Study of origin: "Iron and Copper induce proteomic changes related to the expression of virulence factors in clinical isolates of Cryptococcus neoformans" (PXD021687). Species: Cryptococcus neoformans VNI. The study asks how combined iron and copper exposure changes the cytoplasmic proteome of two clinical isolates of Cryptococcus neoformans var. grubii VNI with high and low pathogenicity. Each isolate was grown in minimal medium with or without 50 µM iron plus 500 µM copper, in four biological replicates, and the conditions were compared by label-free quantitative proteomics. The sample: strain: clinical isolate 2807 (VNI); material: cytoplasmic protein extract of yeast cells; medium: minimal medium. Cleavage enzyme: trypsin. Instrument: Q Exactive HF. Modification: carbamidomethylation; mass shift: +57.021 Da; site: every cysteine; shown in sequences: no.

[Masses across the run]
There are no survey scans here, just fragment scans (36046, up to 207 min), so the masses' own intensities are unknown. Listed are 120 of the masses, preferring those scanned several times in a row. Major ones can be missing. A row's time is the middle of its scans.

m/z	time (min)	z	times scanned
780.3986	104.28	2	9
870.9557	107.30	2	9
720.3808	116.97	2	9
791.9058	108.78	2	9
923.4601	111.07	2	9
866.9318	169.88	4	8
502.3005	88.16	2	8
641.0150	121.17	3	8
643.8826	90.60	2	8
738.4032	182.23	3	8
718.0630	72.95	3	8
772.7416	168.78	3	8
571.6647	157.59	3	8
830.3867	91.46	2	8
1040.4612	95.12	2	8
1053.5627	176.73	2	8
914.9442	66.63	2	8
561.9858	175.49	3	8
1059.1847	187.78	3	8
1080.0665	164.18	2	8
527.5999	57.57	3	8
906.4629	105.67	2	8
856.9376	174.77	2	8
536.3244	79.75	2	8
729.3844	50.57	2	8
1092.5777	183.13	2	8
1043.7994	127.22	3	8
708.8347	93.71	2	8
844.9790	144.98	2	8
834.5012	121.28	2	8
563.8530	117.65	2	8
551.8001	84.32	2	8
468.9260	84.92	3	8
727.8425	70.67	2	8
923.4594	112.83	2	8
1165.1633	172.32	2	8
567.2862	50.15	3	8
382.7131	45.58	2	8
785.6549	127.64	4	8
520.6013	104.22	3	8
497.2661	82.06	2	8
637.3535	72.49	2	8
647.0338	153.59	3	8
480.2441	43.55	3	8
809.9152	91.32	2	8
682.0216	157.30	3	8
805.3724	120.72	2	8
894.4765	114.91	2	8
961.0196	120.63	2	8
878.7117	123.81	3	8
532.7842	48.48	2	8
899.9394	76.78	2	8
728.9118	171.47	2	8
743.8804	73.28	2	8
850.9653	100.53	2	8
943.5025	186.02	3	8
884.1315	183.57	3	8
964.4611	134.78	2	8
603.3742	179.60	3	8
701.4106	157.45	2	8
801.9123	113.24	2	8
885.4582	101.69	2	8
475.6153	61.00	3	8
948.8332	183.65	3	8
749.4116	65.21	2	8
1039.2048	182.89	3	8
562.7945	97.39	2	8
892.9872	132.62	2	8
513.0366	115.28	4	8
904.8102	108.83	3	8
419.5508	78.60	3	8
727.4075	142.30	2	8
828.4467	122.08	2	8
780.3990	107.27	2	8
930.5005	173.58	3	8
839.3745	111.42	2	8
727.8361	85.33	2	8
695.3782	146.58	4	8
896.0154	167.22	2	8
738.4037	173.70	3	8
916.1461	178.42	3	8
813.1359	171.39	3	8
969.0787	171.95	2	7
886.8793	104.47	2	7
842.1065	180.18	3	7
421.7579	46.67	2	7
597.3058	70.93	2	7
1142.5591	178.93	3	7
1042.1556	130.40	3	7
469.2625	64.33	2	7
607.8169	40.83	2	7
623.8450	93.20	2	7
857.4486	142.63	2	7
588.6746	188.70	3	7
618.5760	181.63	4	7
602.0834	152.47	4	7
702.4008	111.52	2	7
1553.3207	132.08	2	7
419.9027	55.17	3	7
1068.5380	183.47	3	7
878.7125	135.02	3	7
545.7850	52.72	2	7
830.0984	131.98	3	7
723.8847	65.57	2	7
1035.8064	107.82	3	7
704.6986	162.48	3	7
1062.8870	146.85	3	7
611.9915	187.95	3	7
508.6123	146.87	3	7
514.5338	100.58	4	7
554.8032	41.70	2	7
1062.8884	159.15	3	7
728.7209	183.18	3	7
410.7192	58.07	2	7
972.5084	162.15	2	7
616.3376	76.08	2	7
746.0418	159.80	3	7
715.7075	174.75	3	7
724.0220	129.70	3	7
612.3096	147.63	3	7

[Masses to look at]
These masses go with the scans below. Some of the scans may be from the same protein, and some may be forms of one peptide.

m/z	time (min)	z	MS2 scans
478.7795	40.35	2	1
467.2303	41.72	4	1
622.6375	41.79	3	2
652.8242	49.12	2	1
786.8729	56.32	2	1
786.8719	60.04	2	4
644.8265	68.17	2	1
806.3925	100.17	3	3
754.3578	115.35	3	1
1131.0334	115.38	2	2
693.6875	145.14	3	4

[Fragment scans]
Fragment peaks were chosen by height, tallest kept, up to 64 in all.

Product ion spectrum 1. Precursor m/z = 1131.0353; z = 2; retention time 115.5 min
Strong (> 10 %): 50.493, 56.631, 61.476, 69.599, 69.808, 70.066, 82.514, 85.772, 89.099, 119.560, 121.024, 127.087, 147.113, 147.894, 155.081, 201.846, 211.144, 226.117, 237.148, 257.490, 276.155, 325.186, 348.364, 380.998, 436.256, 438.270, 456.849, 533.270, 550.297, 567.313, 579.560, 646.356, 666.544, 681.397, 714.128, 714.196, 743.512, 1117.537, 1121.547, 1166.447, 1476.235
Ion assignments:
* 147.11 = y(1)
* 276.16 = y(2)
* 155.08 = b(2)
* 226.12 = b(3)
* 436.26 = b(5)
* 550.30 = b(6)
* 533.27 = b(6)-NH3
* 646.36 = b(7)-NH3
* 127.09 = a(2)
* 325.19 = PLN internal
* 438.27 = PLNL internal
* 567.31 = PLNLE internal
* 70.07 = imm P
Possible sequences:
1. GPAPLNLEIPEYAFNDDEEK - 0.90

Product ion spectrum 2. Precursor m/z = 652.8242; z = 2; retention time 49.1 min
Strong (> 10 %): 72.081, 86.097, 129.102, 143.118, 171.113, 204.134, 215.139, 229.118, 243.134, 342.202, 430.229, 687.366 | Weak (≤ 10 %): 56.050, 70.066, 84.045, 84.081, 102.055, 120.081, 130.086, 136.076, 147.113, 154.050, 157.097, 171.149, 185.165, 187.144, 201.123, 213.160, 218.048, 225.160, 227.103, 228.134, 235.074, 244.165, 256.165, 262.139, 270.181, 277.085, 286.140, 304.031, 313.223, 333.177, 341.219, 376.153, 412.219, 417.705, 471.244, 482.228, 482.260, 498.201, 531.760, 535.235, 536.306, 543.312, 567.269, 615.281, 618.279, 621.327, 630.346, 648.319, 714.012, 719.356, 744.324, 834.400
Ion assignments:
* 147.11 = y(1)
* 204.13 = y(2)
* 333.18 = y(3)
* 430.23 = y(4)
* 543.31 = y(5)
* 630.35 = y(6)
* 687.37 = y(7)
* 834.40 = y(8)
* 417.71 = y(8) 2+
* 482.23 = y(9) 2+
* 531.76 = y(10) 2+
* 243.13 = b(2)
* 342.20 = b(3)
* 471.24 = b(4)
* 618.28 = b(5)
* 129.10 = y(1)-H2O
* 130.09 = y(1)-NH3
* 412.22 = y(4)-H2O
* 744.32 = b(7)-H2O
* 215.14 = a(2)
* 201.12 = SI internal
* 227.10 = PE internal
* 229.12 = EV internal
* 277.09 = EM[+15.9949] internal
* 376.15 = VEM[+15.9949] internal
* 70.07 = imm P
* 72.08 = imm V
* 84.05 = imm E-H2O
* 84.08 = imm K-NH3
* 86.10 = imm L/I
* 102.06 = imm E
Possible sequences:
1. IEVEM[+15.9949]GSIPEGK - 0.99

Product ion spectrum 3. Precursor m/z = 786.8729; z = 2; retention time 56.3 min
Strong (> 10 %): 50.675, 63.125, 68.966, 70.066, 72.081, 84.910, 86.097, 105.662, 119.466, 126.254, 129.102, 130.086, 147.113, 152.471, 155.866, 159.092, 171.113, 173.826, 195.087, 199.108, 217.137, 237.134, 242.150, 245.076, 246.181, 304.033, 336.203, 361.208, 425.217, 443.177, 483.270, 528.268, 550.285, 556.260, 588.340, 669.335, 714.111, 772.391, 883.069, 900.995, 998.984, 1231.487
Ion assignments:
* 147.11 = y(1)
* 246.18 = y(2)
* 361.21 = y(3)
* 588.34 = y(5)
* 199.11 = b(2)
* 443.18 = b(4)
* 556.26 = b(5)
* 129.10 = y(1)-H2O
* 130.09 = y(1)-NH3
* 171.11 = a(2)
* 528.27 = a(5)
* 245.08 = DE internal
* 70.07 = imm P
* 72.08 = imm V
* 86.10 = imm L/I
Possible sequences:
1. TPDEIDEANNIDVK - 0.98

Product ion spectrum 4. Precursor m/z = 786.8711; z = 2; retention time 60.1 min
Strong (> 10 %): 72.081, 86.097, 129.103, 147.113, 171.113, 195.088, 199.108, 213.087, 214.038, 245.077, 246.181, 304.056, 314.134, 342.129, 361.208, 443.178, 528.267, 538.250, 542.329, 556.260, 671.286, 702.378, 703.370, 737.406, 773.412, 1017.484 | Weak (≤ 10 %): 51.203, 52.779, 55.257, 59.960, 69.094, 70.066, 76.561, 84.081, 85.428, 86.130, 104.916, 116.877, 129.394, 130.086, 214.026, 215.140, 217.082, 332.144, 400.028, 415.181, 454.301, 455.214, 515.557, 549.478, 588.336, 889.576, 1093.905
The same precursor as scan 3, but 4 min later. Shared peaks include scan 3's b(2), b(4), b(5), y(1), y(2), y(3) and y(5).
Ion assignments:
* 147.11 = y(1)
* 246.18 = y(2)
* 361.21 = y(3)
* 588.34 = y(5)
* 702.38 = y(6)
* 773.41 = y(7)
* 1017.48 = y(9)
* 199.11 = b(2)
* 314.13 = b(3)
* 443.18 = b(4)
* 556.26 = b(5)
* 671.29 = b(6)
* 129.10 = y(1)-H2O
* 130.09 = y(1)-NH3
* 538.25 = b(5)-H2O
* 171.11 = a(2)
* 415.18 = a(4)
* 528.27 = a(5)
* 213.09 = PD internal
* 217.08 = DE-CO internal
* 245.08 = DE internal
* 342.13 = PDE internal
* 455.21 = PDEI internal
* 70.07 = imm P
* 72.08 = imm V
* 84.08 = imm K-NH3
* 86.10 = imm L/I
Possible sequences:
1. TPDEIDEANNIDVK - 0.99

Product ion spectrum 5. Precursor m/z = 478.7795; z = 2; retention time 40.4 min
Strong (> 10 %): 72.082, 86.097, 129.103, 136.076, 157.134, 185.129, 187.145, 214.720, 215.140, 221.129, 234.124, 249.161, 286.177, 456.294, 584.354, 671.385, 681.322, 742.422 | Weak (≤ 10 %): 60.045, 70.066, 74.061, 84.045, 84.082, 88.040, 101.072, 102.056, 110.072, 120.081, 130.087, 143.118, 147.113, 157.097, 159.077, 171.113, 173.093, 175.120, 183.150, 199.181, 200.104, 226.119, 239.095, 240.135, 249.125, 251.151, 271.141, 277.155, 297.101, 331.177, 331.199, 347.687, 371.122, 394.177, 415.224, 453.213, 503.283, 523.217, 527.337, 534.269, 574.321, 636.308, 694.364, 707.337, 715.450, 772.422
Ion assignments:
* 175.12 = y(1)
* 456.29 = y(4)
* 527.34 = y(5)
* 584.35 = y(6)
* 671.39 = y(7)
* 742.42 = y(8)
* 215.14 = b(2)
* 286.18 = b(3)
* 74.06 = a(1)
* 187.15 = a(2)
* 157.13 = LA-CO internal
* 159.08 = AS internal
* 185.13 = LA internal
* 226.12 = GAP internal
* 60.05 = imm S
* 70.07 = imm P
* 86.10 = imm L/I
Possible sequences:
1. TLASGAPLAR - 0.99

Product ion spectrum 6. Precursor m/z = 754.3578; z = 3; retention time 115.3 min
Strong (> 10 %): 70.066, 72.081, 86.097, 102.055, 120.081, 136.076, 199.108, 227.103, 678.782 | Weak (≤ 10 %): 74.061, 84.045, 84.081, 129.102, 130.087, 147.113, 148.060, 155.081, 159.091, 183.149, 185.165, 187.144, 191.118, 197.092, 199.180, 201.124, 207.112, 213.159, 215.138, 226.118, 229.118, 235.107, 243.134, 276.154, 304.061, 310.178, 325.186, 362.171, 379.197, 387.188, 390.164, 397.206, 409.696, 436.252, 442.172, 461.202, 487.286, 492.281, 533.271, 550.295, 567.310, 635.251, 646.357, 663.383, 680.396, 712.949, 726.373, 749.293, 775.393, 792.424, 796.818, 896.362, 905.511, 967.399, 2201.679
Same neutral mass as scan 1, in a different charge state and at about the same time. The peaks in common include that scan's b(2), b(3), b(5), b(6), y(1) and y(2).
Ion assignments:
* 147.11 = y(1)
* 74.06 = y(1) 2+
* 276.15 = y(2)
* 635.25 = y(5)
* 749.29 = y(6)
* 896.36 = y(7)
* 967.40 = y(8)
* 678.78 = y(11) 2+
* 155.08 = b(2)
* 226.12 = b(3)
* 436.25 = b(5)
* 550.30 = b(6)
* 663.38 = b(7)
* 792.42 = b(8)
* 905.51 = b(9)
* 129.10 = y(1)-H2O
* 130.09 = y(1)-NH3
* 387.19 = y(3)-H2O
* 533.27 = b(6)-NH3
* 646.36 = b(7)-NH3
* 775.39 = b(8)-NH3
* 199.11 = PE-CO internal
* 207.11 = YA-CO internal
* 215.14 = LE-CO internal
* 227.10 = PE internal
* 235.11 = YA internal
* 243.13 = LE internal
* 325.19 = PLN internal
* 390.16 = PEY internal
* 461.20 = PEYA internal
* 567.31 = PLNLE internal
* 680.40 = PLNLEI internal
* 70.07 = imm P
* 84.05 = imm E-H2O
* 84.08 = imm K-NH3
* 86.10 = imm L/I
* 102.06 = imm E
* 120.08 = imm F
* 136.08 = imm Y
Possible sequences:
1. GPAPLNLEIPEYAFNDDEEK - 0.99

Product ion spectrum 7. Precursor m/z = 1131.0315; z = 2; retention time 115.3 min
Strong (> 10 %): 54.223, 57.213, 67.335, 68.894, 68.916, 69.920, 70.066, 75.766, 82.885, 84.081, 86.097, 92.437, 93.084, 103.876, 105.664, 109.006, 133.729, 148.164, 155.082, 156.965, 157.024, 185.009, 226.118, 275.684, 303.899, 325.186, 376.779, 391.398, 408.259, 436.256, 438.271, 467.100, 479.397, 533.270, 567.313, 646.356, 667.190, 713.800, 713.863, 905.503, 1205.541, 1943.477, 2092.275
Same neutral mass as scan 6, at another charge and at about the same time. Shared peaks include scan 6's b(2), b(3), b(5) and b(9).
Ion assignments:
* 155.08 = b(2)
* 226.12 = b(3)
* 436.26 = b(5)
* 905.50 = b(9)
* 533.27 = b(6)-NH3
* 646.36 = b(7)-NH3
* 408.26 = a(5)
* 325.19 = PLN internal
* 438.27 = PLNL internal
* 567.31 = PLNLE internal
* 70.07 = imm P
* 84.08 = imm K-NH3
* 86.10 = imm L/I
Possible sequences:
1. GPAPLNLEIPEYAFNDDEEK - 0.60

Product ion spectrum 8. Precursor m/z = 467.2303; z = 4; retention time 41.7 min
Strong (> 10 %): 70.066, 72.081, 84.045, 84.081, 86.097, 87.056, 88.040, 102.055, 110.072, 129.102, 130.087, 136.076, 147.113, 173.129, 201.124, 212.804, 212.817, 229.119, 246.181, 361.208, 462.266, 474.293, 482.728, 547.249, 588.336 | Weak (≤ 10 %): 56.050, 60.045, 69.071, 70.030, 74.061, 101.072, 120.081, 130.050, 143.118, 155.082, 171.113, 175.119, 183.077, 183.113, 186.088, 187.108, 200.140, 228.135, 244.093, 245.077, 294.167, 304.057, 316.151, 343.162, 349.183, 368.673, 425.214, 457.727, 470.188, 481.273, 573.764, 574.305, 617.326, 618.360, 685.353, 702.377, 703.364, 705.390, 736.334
Against scan 3, the neutral mass is about 293.16 Da heavier. Recurring here: scan 3's y(1), y(2), y(3) and y(5). Moved by the same mass: scan 3's b(4) to 736.33 (b(6) here).
Ion assignments:
* 147.11 = y(1)
* 74.06 = y(1) 2+
* 246.18 = y(2)
* 361.21 = y(3)
* 474.29 = y(4)
* 588.34 = y(5)
* 702.38 = y(6)
* 294.17 = b(2)
* 736.33 = b(6)
* 368.67 = b(6) 2+
* 425.21 = b(7) 2+
* 482.73 = b(8) 2+
* 547.25 = b(9) 2+
* 129.10 = y(1)-H2O
* 130.09 = y(1)-NH3
* 685.35 = y(6)-NH3
* 573.76 = b(10)-H2O 2+
* 186.09 = AN internal
* 200.14 = NI-CO internal
* 201.12 = ID-CO internal
* 228.14 = NI internal
* 229.12 = ID internal
* 245.08 = DE internal
* 343.16 = NID internal
* 70.07 = imm P
* 72.08 = imm V
* 84.05 = imm E-H2O
* 84.08 = imm K-NH3
* 86.10 = imm L/I
* 87.06 = imm N
* 88.04 = imm D
* 102.06 = imm E
* 110.07 = imm H
Possible sequences:
1. HRTPDEIDEANNIDVK - 0.99

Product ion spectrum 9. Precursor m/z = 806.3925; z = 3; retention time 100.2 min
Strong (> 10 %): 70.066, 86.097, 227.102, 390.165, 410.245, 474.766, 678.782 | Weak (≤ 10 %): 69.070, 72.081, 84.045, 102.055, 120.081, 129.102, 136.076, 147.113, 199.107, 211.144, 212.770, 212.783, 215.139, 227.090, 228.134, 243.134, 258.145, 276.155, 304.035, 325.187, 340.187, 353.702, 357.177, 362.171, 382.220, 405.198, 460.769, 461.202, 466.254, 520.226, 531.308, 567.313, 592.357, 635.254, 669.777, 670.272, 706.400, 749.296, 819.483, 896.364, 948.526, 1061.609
Against scan 1, this peptide measures about 156.10 Da heavier. Recurring here: scan 1's y(1) and y(2). Moved by the same mass: scan 1's b(3) to 382.22 (b(4) here), b(5) to 592.36 (b(6) here), b(6) to 706.40 (b(7) here).
Ion assignments:
* 147.11 = y(1)
* 276.16 = y(2)
* 405.20 = y(3)
* 520.23 = y(4)
* 635.25 = y(5)
* 749.30 = y(6)
* 896.36 = y(7)
* 678.78 = y(11) 2+
* 382.22 = b(4)
* 592.36 = b(6)
* 706.40 = b(7)
* 353.70 = b(7) 2+
* 819.48 = b(8)
* 410.25 = b(8) 2+
* 948.53 = b(9)
* 474.77 = b(9) 2+
* 1061.61 = b(10)
* 531.31 = b(10) 2+
* 129.10 = y(1)-H2O
* 258.15 = y(2)-H2O
* 669.78 = y(11)-H2O 2+
* 670.27 = y(11)-NH3 2+
* 466.25 = b(9)-NH3 2+
* 199.11 = PE-CO internal
* 211.14 = PL internal
* 215.14 = LE-CO internal
* 227.10 = PE internal
* 228.13 = LN internal
* 243.13 = LE internal
* 325.19 = PLN internal
* 340.19 = EIP internal
* 357.18 = NLE internal
* 390.17 = PEY internal
* 461.20 = PEYA internal
* 567.31 = PLNLE internal
* 70.07 = imm P
* 84.05 = imm E-H2O
* 86.10 = imm L/I
* 102.06 = imm E
* 120.08 = imm F
* 136.08 = imm Y
Possible sequences:
1. RGPAPLNLEIPEYAFNDDEEK - 0.99

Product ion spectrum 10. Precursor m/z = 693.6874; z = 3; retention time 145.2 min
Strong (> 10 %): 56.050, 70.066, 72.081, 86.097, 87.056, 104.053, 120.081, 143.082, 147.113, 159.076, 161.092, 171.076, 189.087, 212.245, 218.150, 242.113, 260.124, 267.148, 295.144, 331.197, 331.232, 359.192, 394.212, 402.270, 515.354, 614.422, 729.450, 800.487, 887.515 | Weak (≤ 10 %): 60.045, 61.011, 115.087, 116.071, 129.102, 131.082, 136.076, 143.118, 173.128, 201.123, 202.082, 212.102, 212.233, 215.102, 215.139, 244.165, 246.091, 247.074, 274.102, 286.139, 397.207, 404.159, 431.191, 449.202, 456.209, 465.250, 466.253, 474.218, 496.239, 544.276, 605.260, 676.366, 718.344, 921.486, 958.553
Ion assignments:
* 147.11 = y(1)
* 218.15 = y(2)
* 331.23 = y(3)
* 402.27 = y(4)
* 515.35 = y(5)
* 614.42 = y(6)
* 729.45 = y(7)
* 800.49 = y(8)
* 887.52 = y(9)
* 958.55 = y(10)
* 189.09 = b(2)
* 260.12 = b(3)
* 359.19 = b(4)
* 474.22 = b(5)
* 605.26 = b(6)
* 718.34 = b(7)
* 129.10 = y(1)-H2O
* 201.12 = y(2)-NH3
* 171.08 = b(2)-H2O
* 242.11 = b(3)-H2O
* 456.21 = b(5)-H2O
* 60.05 = a(1)
* 161.09 = a(2)
* 331.20 = a(4)
* 115.09 = AA-CO internal
* 131.08 = AS-CO internal
* 143.08 = AA internal
* 159.08 = AS internal
* 202.08 = SN internal
* 215.10 = VD internal
* 246.09 = NM internal
* 247.07 = DM internal
* 274.10 = SAD internal
* 286.14 = AVD internal
* 404.16 = SNMA internal
* 72.08 = imm V
* 86.10 = imm L/I
* 87.06 = imm N
* 104.05 = imm M
Possible sequences:
1. STAVDMLSNMAASADVLALAK - 0.99

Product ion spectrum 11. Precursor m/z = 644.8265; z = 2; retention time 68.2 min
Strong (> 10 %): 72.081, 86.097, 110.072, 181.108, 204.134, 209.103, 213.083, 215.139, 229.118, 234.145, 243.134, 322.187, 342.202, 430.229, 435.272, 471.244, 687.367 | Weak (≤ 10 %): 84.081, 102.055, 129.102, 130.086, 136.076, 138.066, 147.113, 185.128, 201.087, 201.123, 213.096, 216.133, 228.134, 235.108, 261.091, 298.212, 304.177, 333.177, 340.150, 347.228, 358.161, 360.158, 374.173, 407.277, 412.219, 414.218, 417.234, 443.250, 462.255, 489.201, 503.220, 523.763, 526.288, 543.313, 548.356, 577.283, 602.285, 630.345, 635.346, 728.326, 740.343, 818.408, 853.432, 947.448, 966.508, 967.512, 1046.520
Against scan 2, the neutral mass is about 16.00 Da lighter. The peaks in common include that scan's b(4), y(1), y(2), y(3), y(4), y(5), y(6) and y(7). Moved by the same mass, divided by the ion's charge: scan 2's b(5) to 602.29, y(8) to 818.41, y(10) 2+ to 523.76.
Ion assignments:
* 147.11 = y(1)
* 204.13 = y(2)
* 333.18 = y(3)
* 430.23 = y(4)
* 543.31 = y(5)
* 630.35 = y(6)
* 687.37 = y(7)
* 818.41 = y(8)
* 947.45 = y(9)
* 1046.52 = y(10)
* 523.76 = y(10) 2+
* 243.13 = b(2)
* 342.20 = b(3)
* 471.24 = b(4)
* 602.29 = b(5)
* 129.10 = y(1)-H2O
* 130.09 = y(1)-NH3
* 412.22 = y(4)-H2O
* 526.29 = y(5)-NH3
* 728.33 = b(7)-H2O
* 215.14 = a(2)
* 443.25 = a(4)
* 201.12 = SI internal
* 229.12 = EV internal
* 261.09 = EM internal
* 340.15 = EVE-H2O internal
* 358.16 = EVE internal
* 360.16 = VEM internal
* 489.20 = EVEM internal
* 72.08 = imm V
* 84.08 = imm K-NH3
* 86.10 = imm L/I
* 102.06 = imm E
Possible sequences:
1. IEVEMGSIPEGK - 0.99
Another precursor seems to contribute: HALIIYDDLSK, charge 2, m/z 644.35; its peaks: b(2) 209.10, y(2) 234.15, b(3) 322.19, y(3) 347.23, b(4) 435.27, y(4) 462.26, b(5) 548.36, y(5) 577.28, y(6) 740.34, y(7) 853.43, y(8) 966.51

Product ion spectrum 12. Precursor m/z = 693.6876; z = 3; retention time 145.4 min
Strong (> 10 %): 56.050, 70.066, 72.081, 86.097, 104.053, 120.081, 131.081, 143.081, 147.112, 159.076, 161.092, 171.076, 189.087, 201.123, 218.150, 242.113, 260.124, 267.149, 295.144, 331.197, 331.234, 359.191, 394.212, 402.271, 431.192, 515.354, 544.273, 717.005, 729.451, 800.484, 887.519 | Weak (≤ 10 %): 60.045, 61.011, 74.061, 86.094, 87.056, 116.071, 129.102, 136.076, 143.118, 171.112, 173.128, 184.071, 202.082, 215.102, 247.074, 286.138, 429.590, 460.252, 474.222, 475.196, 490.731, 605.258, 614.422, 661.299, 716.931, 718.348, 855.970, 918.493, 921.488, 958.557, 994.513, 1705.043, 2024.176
Same precursor as scan 10 and at about the same time. Shared peaks include scan 10's y(3), y(4), y(5), y(6), y(7), y(8), y(9) and y(10).
Ion assignments:
* 147.11 = y(1)
* 74.06 = y(1) 2+
* 218.15 = y(2)
* 331.23 = y(3)
* 402.27 = y(4)
* 515.35 = y(5)
* 614.42 = y(6)
* 729.45 = y(7)
* 800.48 = y(8)
* 887.52 = y(9)
* 958.56 = y(10)
* 189.09 = b(2)
* 260.12 = b(3)
* 359.19 = b(4)
* 474.22 = b(5)
* 605.26 = b(6)
* 718.35 = b(7)
* 129.10 = y(1)-H2O
* 201.12 = y(2)-NH3
* 171.08 = b(2)-H2O
* 242.11 = b(3)-H2O
* 60.05 = a(1)
* 161.09 = a(2)
* 331.20 = a(4)
* 131.08 = AS-CO internal
* 143.08 = AA internal
* 143.12 = AV-CO internal
* 159.08 = AS internal
* 171.11 = AV internal
* 184.07 = SN-H2O internal
* 202.08 = SN internal
* 215.10 = VD internal
* 247.07 = DM internal
* 286.14 = AVD internal
* 72.08 = imm V
* 86.10 = imm L/I
* 87.06 = imm N
* 104.05 = imm M
Possible sequences:
1. STAVDMLSNMAASADVLALAK - 0.99

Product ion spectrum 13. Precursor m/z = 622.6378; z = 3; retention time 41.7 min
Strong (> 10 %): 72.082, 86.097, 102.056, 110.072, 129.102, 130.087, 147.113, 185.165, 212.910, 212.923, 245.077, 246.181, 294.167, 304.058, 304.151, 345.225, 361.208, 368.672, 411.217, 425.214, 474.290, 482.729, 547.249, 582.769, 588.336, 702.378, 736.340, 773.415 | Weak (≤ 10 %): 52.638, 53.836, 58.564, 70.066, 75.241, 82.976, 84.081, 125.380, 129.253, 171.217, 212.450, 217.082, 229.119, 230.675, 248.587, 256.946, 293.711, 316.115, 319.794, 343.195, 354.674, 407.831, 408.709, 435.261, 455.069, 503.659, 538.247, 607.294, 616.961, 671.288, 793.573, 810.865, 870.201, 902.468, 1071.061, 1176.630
The same neutral mass as scan 8, at another charge and at about the same time. The peaks in common include scan 8's b(8) 2+, b(9) 2+, y(1), y(2), y(3), y(4), y(5) and y(6).
Ion assignments:
* 147.11 = y(1)
* 246.18 = y(2)
* 361.21 = y(3)
* 474.29 = y(4)
* 588.34 = y(5)
* 702.38 = y(6)
* 773.42 = y(7)
* 294.17 = b(2)
* 607.29 = b(5)
* 304.15 = b(5) 2+
* 736.34 = b(6)
* 368.67 = b(6) 2+
* 425.21 = b(7) 2+
* 482.73 = b(8) 2+
* 547.25 = b(9) 2+
* 582.77 = b(10) 2+
* 810.87 = b(14) 2+
* 129.10 = y(1)-H2O
* 130.09 = y(1)-NH3
* 343.20 = y(3)-H2O
* 538.25 = b(9)-H2O 2+
* 616.96 = prec-NH3 3+
* 217.08 = DE-CO internal
* 229.12 = ID internal
* 245.08 = DE internal
* 316.12 = DEA internal
* 70.07 = imm P
* 72.08 = imm V
* 84.08 = imm K-NH3
* 86.10 = imm L/I
* 102.06 = imm E
* 110.07 = imm H
Possible sequences:
1. HRTPDEIDEANNIDVK - 0.99

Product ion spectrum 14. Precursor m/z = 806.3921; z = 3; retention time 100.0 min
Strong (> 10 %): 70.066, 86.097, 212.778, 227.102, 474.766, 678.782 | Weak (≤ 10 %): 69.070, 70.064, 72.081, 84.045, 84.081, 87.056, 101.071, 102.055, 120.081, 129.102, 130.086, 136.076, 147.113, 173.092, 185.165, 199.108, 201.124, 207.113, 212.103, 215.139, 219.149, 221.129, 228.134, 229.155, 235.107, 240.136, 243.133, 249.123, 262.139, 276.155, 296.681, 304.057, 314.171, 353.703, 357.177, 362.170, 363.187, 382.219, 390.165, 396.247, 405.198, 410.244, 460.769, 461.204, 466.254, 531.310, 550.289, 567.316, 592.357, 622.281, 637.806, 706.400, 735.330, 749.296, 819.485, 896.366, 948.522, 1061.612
Same precursor as scan 9 and at about the same time. Shared peaks include that scan's b(10), b(10) 2+, y(1), y(2), y(3), y(6), y(7) and y(11) 2+.
Ion assignments:
* 147.11 = y(1)
* 276.16 = y(2)
* 405.20 = y(3)
* 749.30 = y(6)
* 896.37 = y(7)
* 678.78 = y(11) 2+
* 735.33 = y(12) 2+
* 382.22 = b(4)
* 592.36 = b(6)
* 296.68 = b(6) 2+
* 706.40 = b(7)
* 353.70 = b(7) 2+
* 819.49 = b(8)
* 410.24 = b(8) 2+
* 948.52 = b(9)
* 474.77 = b(9) 2+
* 1061.61 = b(10)
* 531.31 = b(10) 2+
* 129.10 = y(1)-H2O
* 130.09 = y(1)-NH3
* 466.25 = b(9)-NH3 2+
* 199.11 = PE-CO internal
* 207.11 = YA-CO internal
* 215.14 = LE-CO internal
* 227.10 = PE internal
* 228.13 = LN internal
* 235.11 = YA internal
* 243.13 = LE internal
* 357.18 = NLE internal
* 390.17 = PEY internal
* 461.20 = PEYA internal
* 567.32 = PLNLE internal
* 70.07 = imm P
* 84.05 = imm E-H2O
* 84.08 = imm K-NH3
* 86.10 = imm L/I
* 87.06 = imm N
* 102.06 = imm E
* 120.08 = imm F
* 136.08 = imm Y
Possible sequences:
1. RGPAPLNLEIPEYAFNDDEEK - 0.99

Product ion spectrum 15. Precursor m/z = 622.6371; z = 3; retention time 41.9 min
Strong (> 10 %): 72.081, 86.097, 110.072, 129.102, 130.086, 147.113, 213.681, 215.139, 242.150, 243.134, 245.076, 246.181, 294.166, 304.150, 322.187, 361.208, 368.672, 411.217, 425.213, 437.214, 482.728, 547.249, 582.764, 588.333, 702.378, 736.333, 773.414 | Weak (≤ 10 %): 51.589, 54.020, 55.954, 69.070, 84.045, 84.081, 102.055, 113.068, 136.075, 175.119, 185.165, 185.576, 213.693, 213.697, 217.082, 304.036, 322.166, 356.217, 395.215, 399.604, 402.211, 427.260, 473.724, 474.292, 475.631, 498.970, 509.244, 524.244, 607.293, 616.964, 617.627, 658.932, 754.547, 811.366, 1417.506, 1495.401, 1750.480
The same precursor as scan 13 and at about the same time. Recurring here: that scan's b(10) 2+, y(1), y(2), y(3), y(4), y(5), y(6) and y(7).
Ion assignments:
* 147.11 = y(1)
* 246.18 = y(2)
* 361.21 = y(3)
* 474.29 = y(4)
* 588.33 = y(5)
* 702.38 = y(6)
* 773.41 = y(7)
* 509.24 = y(9) 2+
* 294.17 = b(2)
* 395.22 = b(3)
* 607.29 = b(5)
* 304.15 = b(5) 2+
* 736.33 = b(6)
* 368.67 = b(6) 2+
* 425.21 = b(7) 2+
* 482.73 = b(8) 2+
* 547.25 = b(9) 2+
* 582.76 = b(10) 2+
* 129.10 = y(1)-H2O
* 130.09 = y(1)-NH3
* 473.72 = b(8)-H2O 2+
* 616.96 = prec-NH3 3+
* 215.14 = EI-CO internal
* 217.08 = DE-CO internal
* 243.13 = EI internal
* 245.08 = DE internal
* 72.08 = imm V
* 84.05 = imm E-H2O
* 84.08 = imm K-NH3
* 86.10 = imm L/I
* 102.06 = imm E
* 110.07 = imm H
Possible sequences:
1. HRTPDEIDEANNIDVK - 0.99

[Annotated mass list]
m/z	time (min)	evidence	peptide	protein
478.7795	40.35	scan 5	TLASGAPLAR	Cytochrome b-c1 complex subunit Rieske, mitochondrial (J9VM14)
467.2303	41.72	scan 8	HRTPDEIDEANNIDVK	Cytochrome b-c1 complex subunit Rieske, mitochondrial (J9VM14)
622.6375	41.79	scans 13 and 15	HRTPDEIDEANNIDVK	Cytochrome b-c1 complex subunit Rieske, mitochondrial (J9VM14)
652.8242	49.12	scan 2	IEVEM[+15.9949]GSIPEGK	Cytochrome b-c1 complex subunit Rieske, mitochondrial (J9VM14)
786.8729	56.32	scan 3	TPDEIDEANNIDVK	Cytochrome b-c1 complex subunit Rieske, mitochondrial (J9VM14)
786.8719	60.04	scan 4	TPDEIDEANNIDVK	Cytochrome b-c1 complex subunit Rieske, mitochondrial (J9VM14)
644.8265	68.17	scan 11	IEVEMGSIPEGK	Cytochrome b-c1 complex subunit Rieske, mitochondrial (J9VM14)
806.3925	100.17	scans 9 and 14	RGPAPLNLEIPEYAFNDDEEK	Cytochrome b-c1 complex subunit Rieske, mitochondrial (J9VM14)
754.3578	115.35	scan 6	GPAPLNLEIPEYAFNDDEEK	Cytochrome b-c1 complex subunit Rieske, mitochondrial (J9VM14)
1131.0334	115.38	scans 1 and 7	GPAPLNLEIPEYAFNDDEEK	Cytochrome b-c1 complex subunit Rieske, mitochondrial (J9VM14)
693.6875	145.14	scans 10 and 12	STAVDMLSNMAASADVLALAK	Cytochrome b-c1 complex subunit Rieske, mitochondrial (J9VM14)

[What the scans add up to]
- Scans 1, 2, 3, 4, 5, 6, 8, 9, 10, 11, 12, 13, 14 and 15: 7 peptides of Cytochrome b-c1 complex subunit Rieske, mitochondrial (CNAG_02315, J9VM14). These scans cover residues 16-25, 135-167, 182-197 and 255-275 of its 279 residues. Scan 7 may belong here too.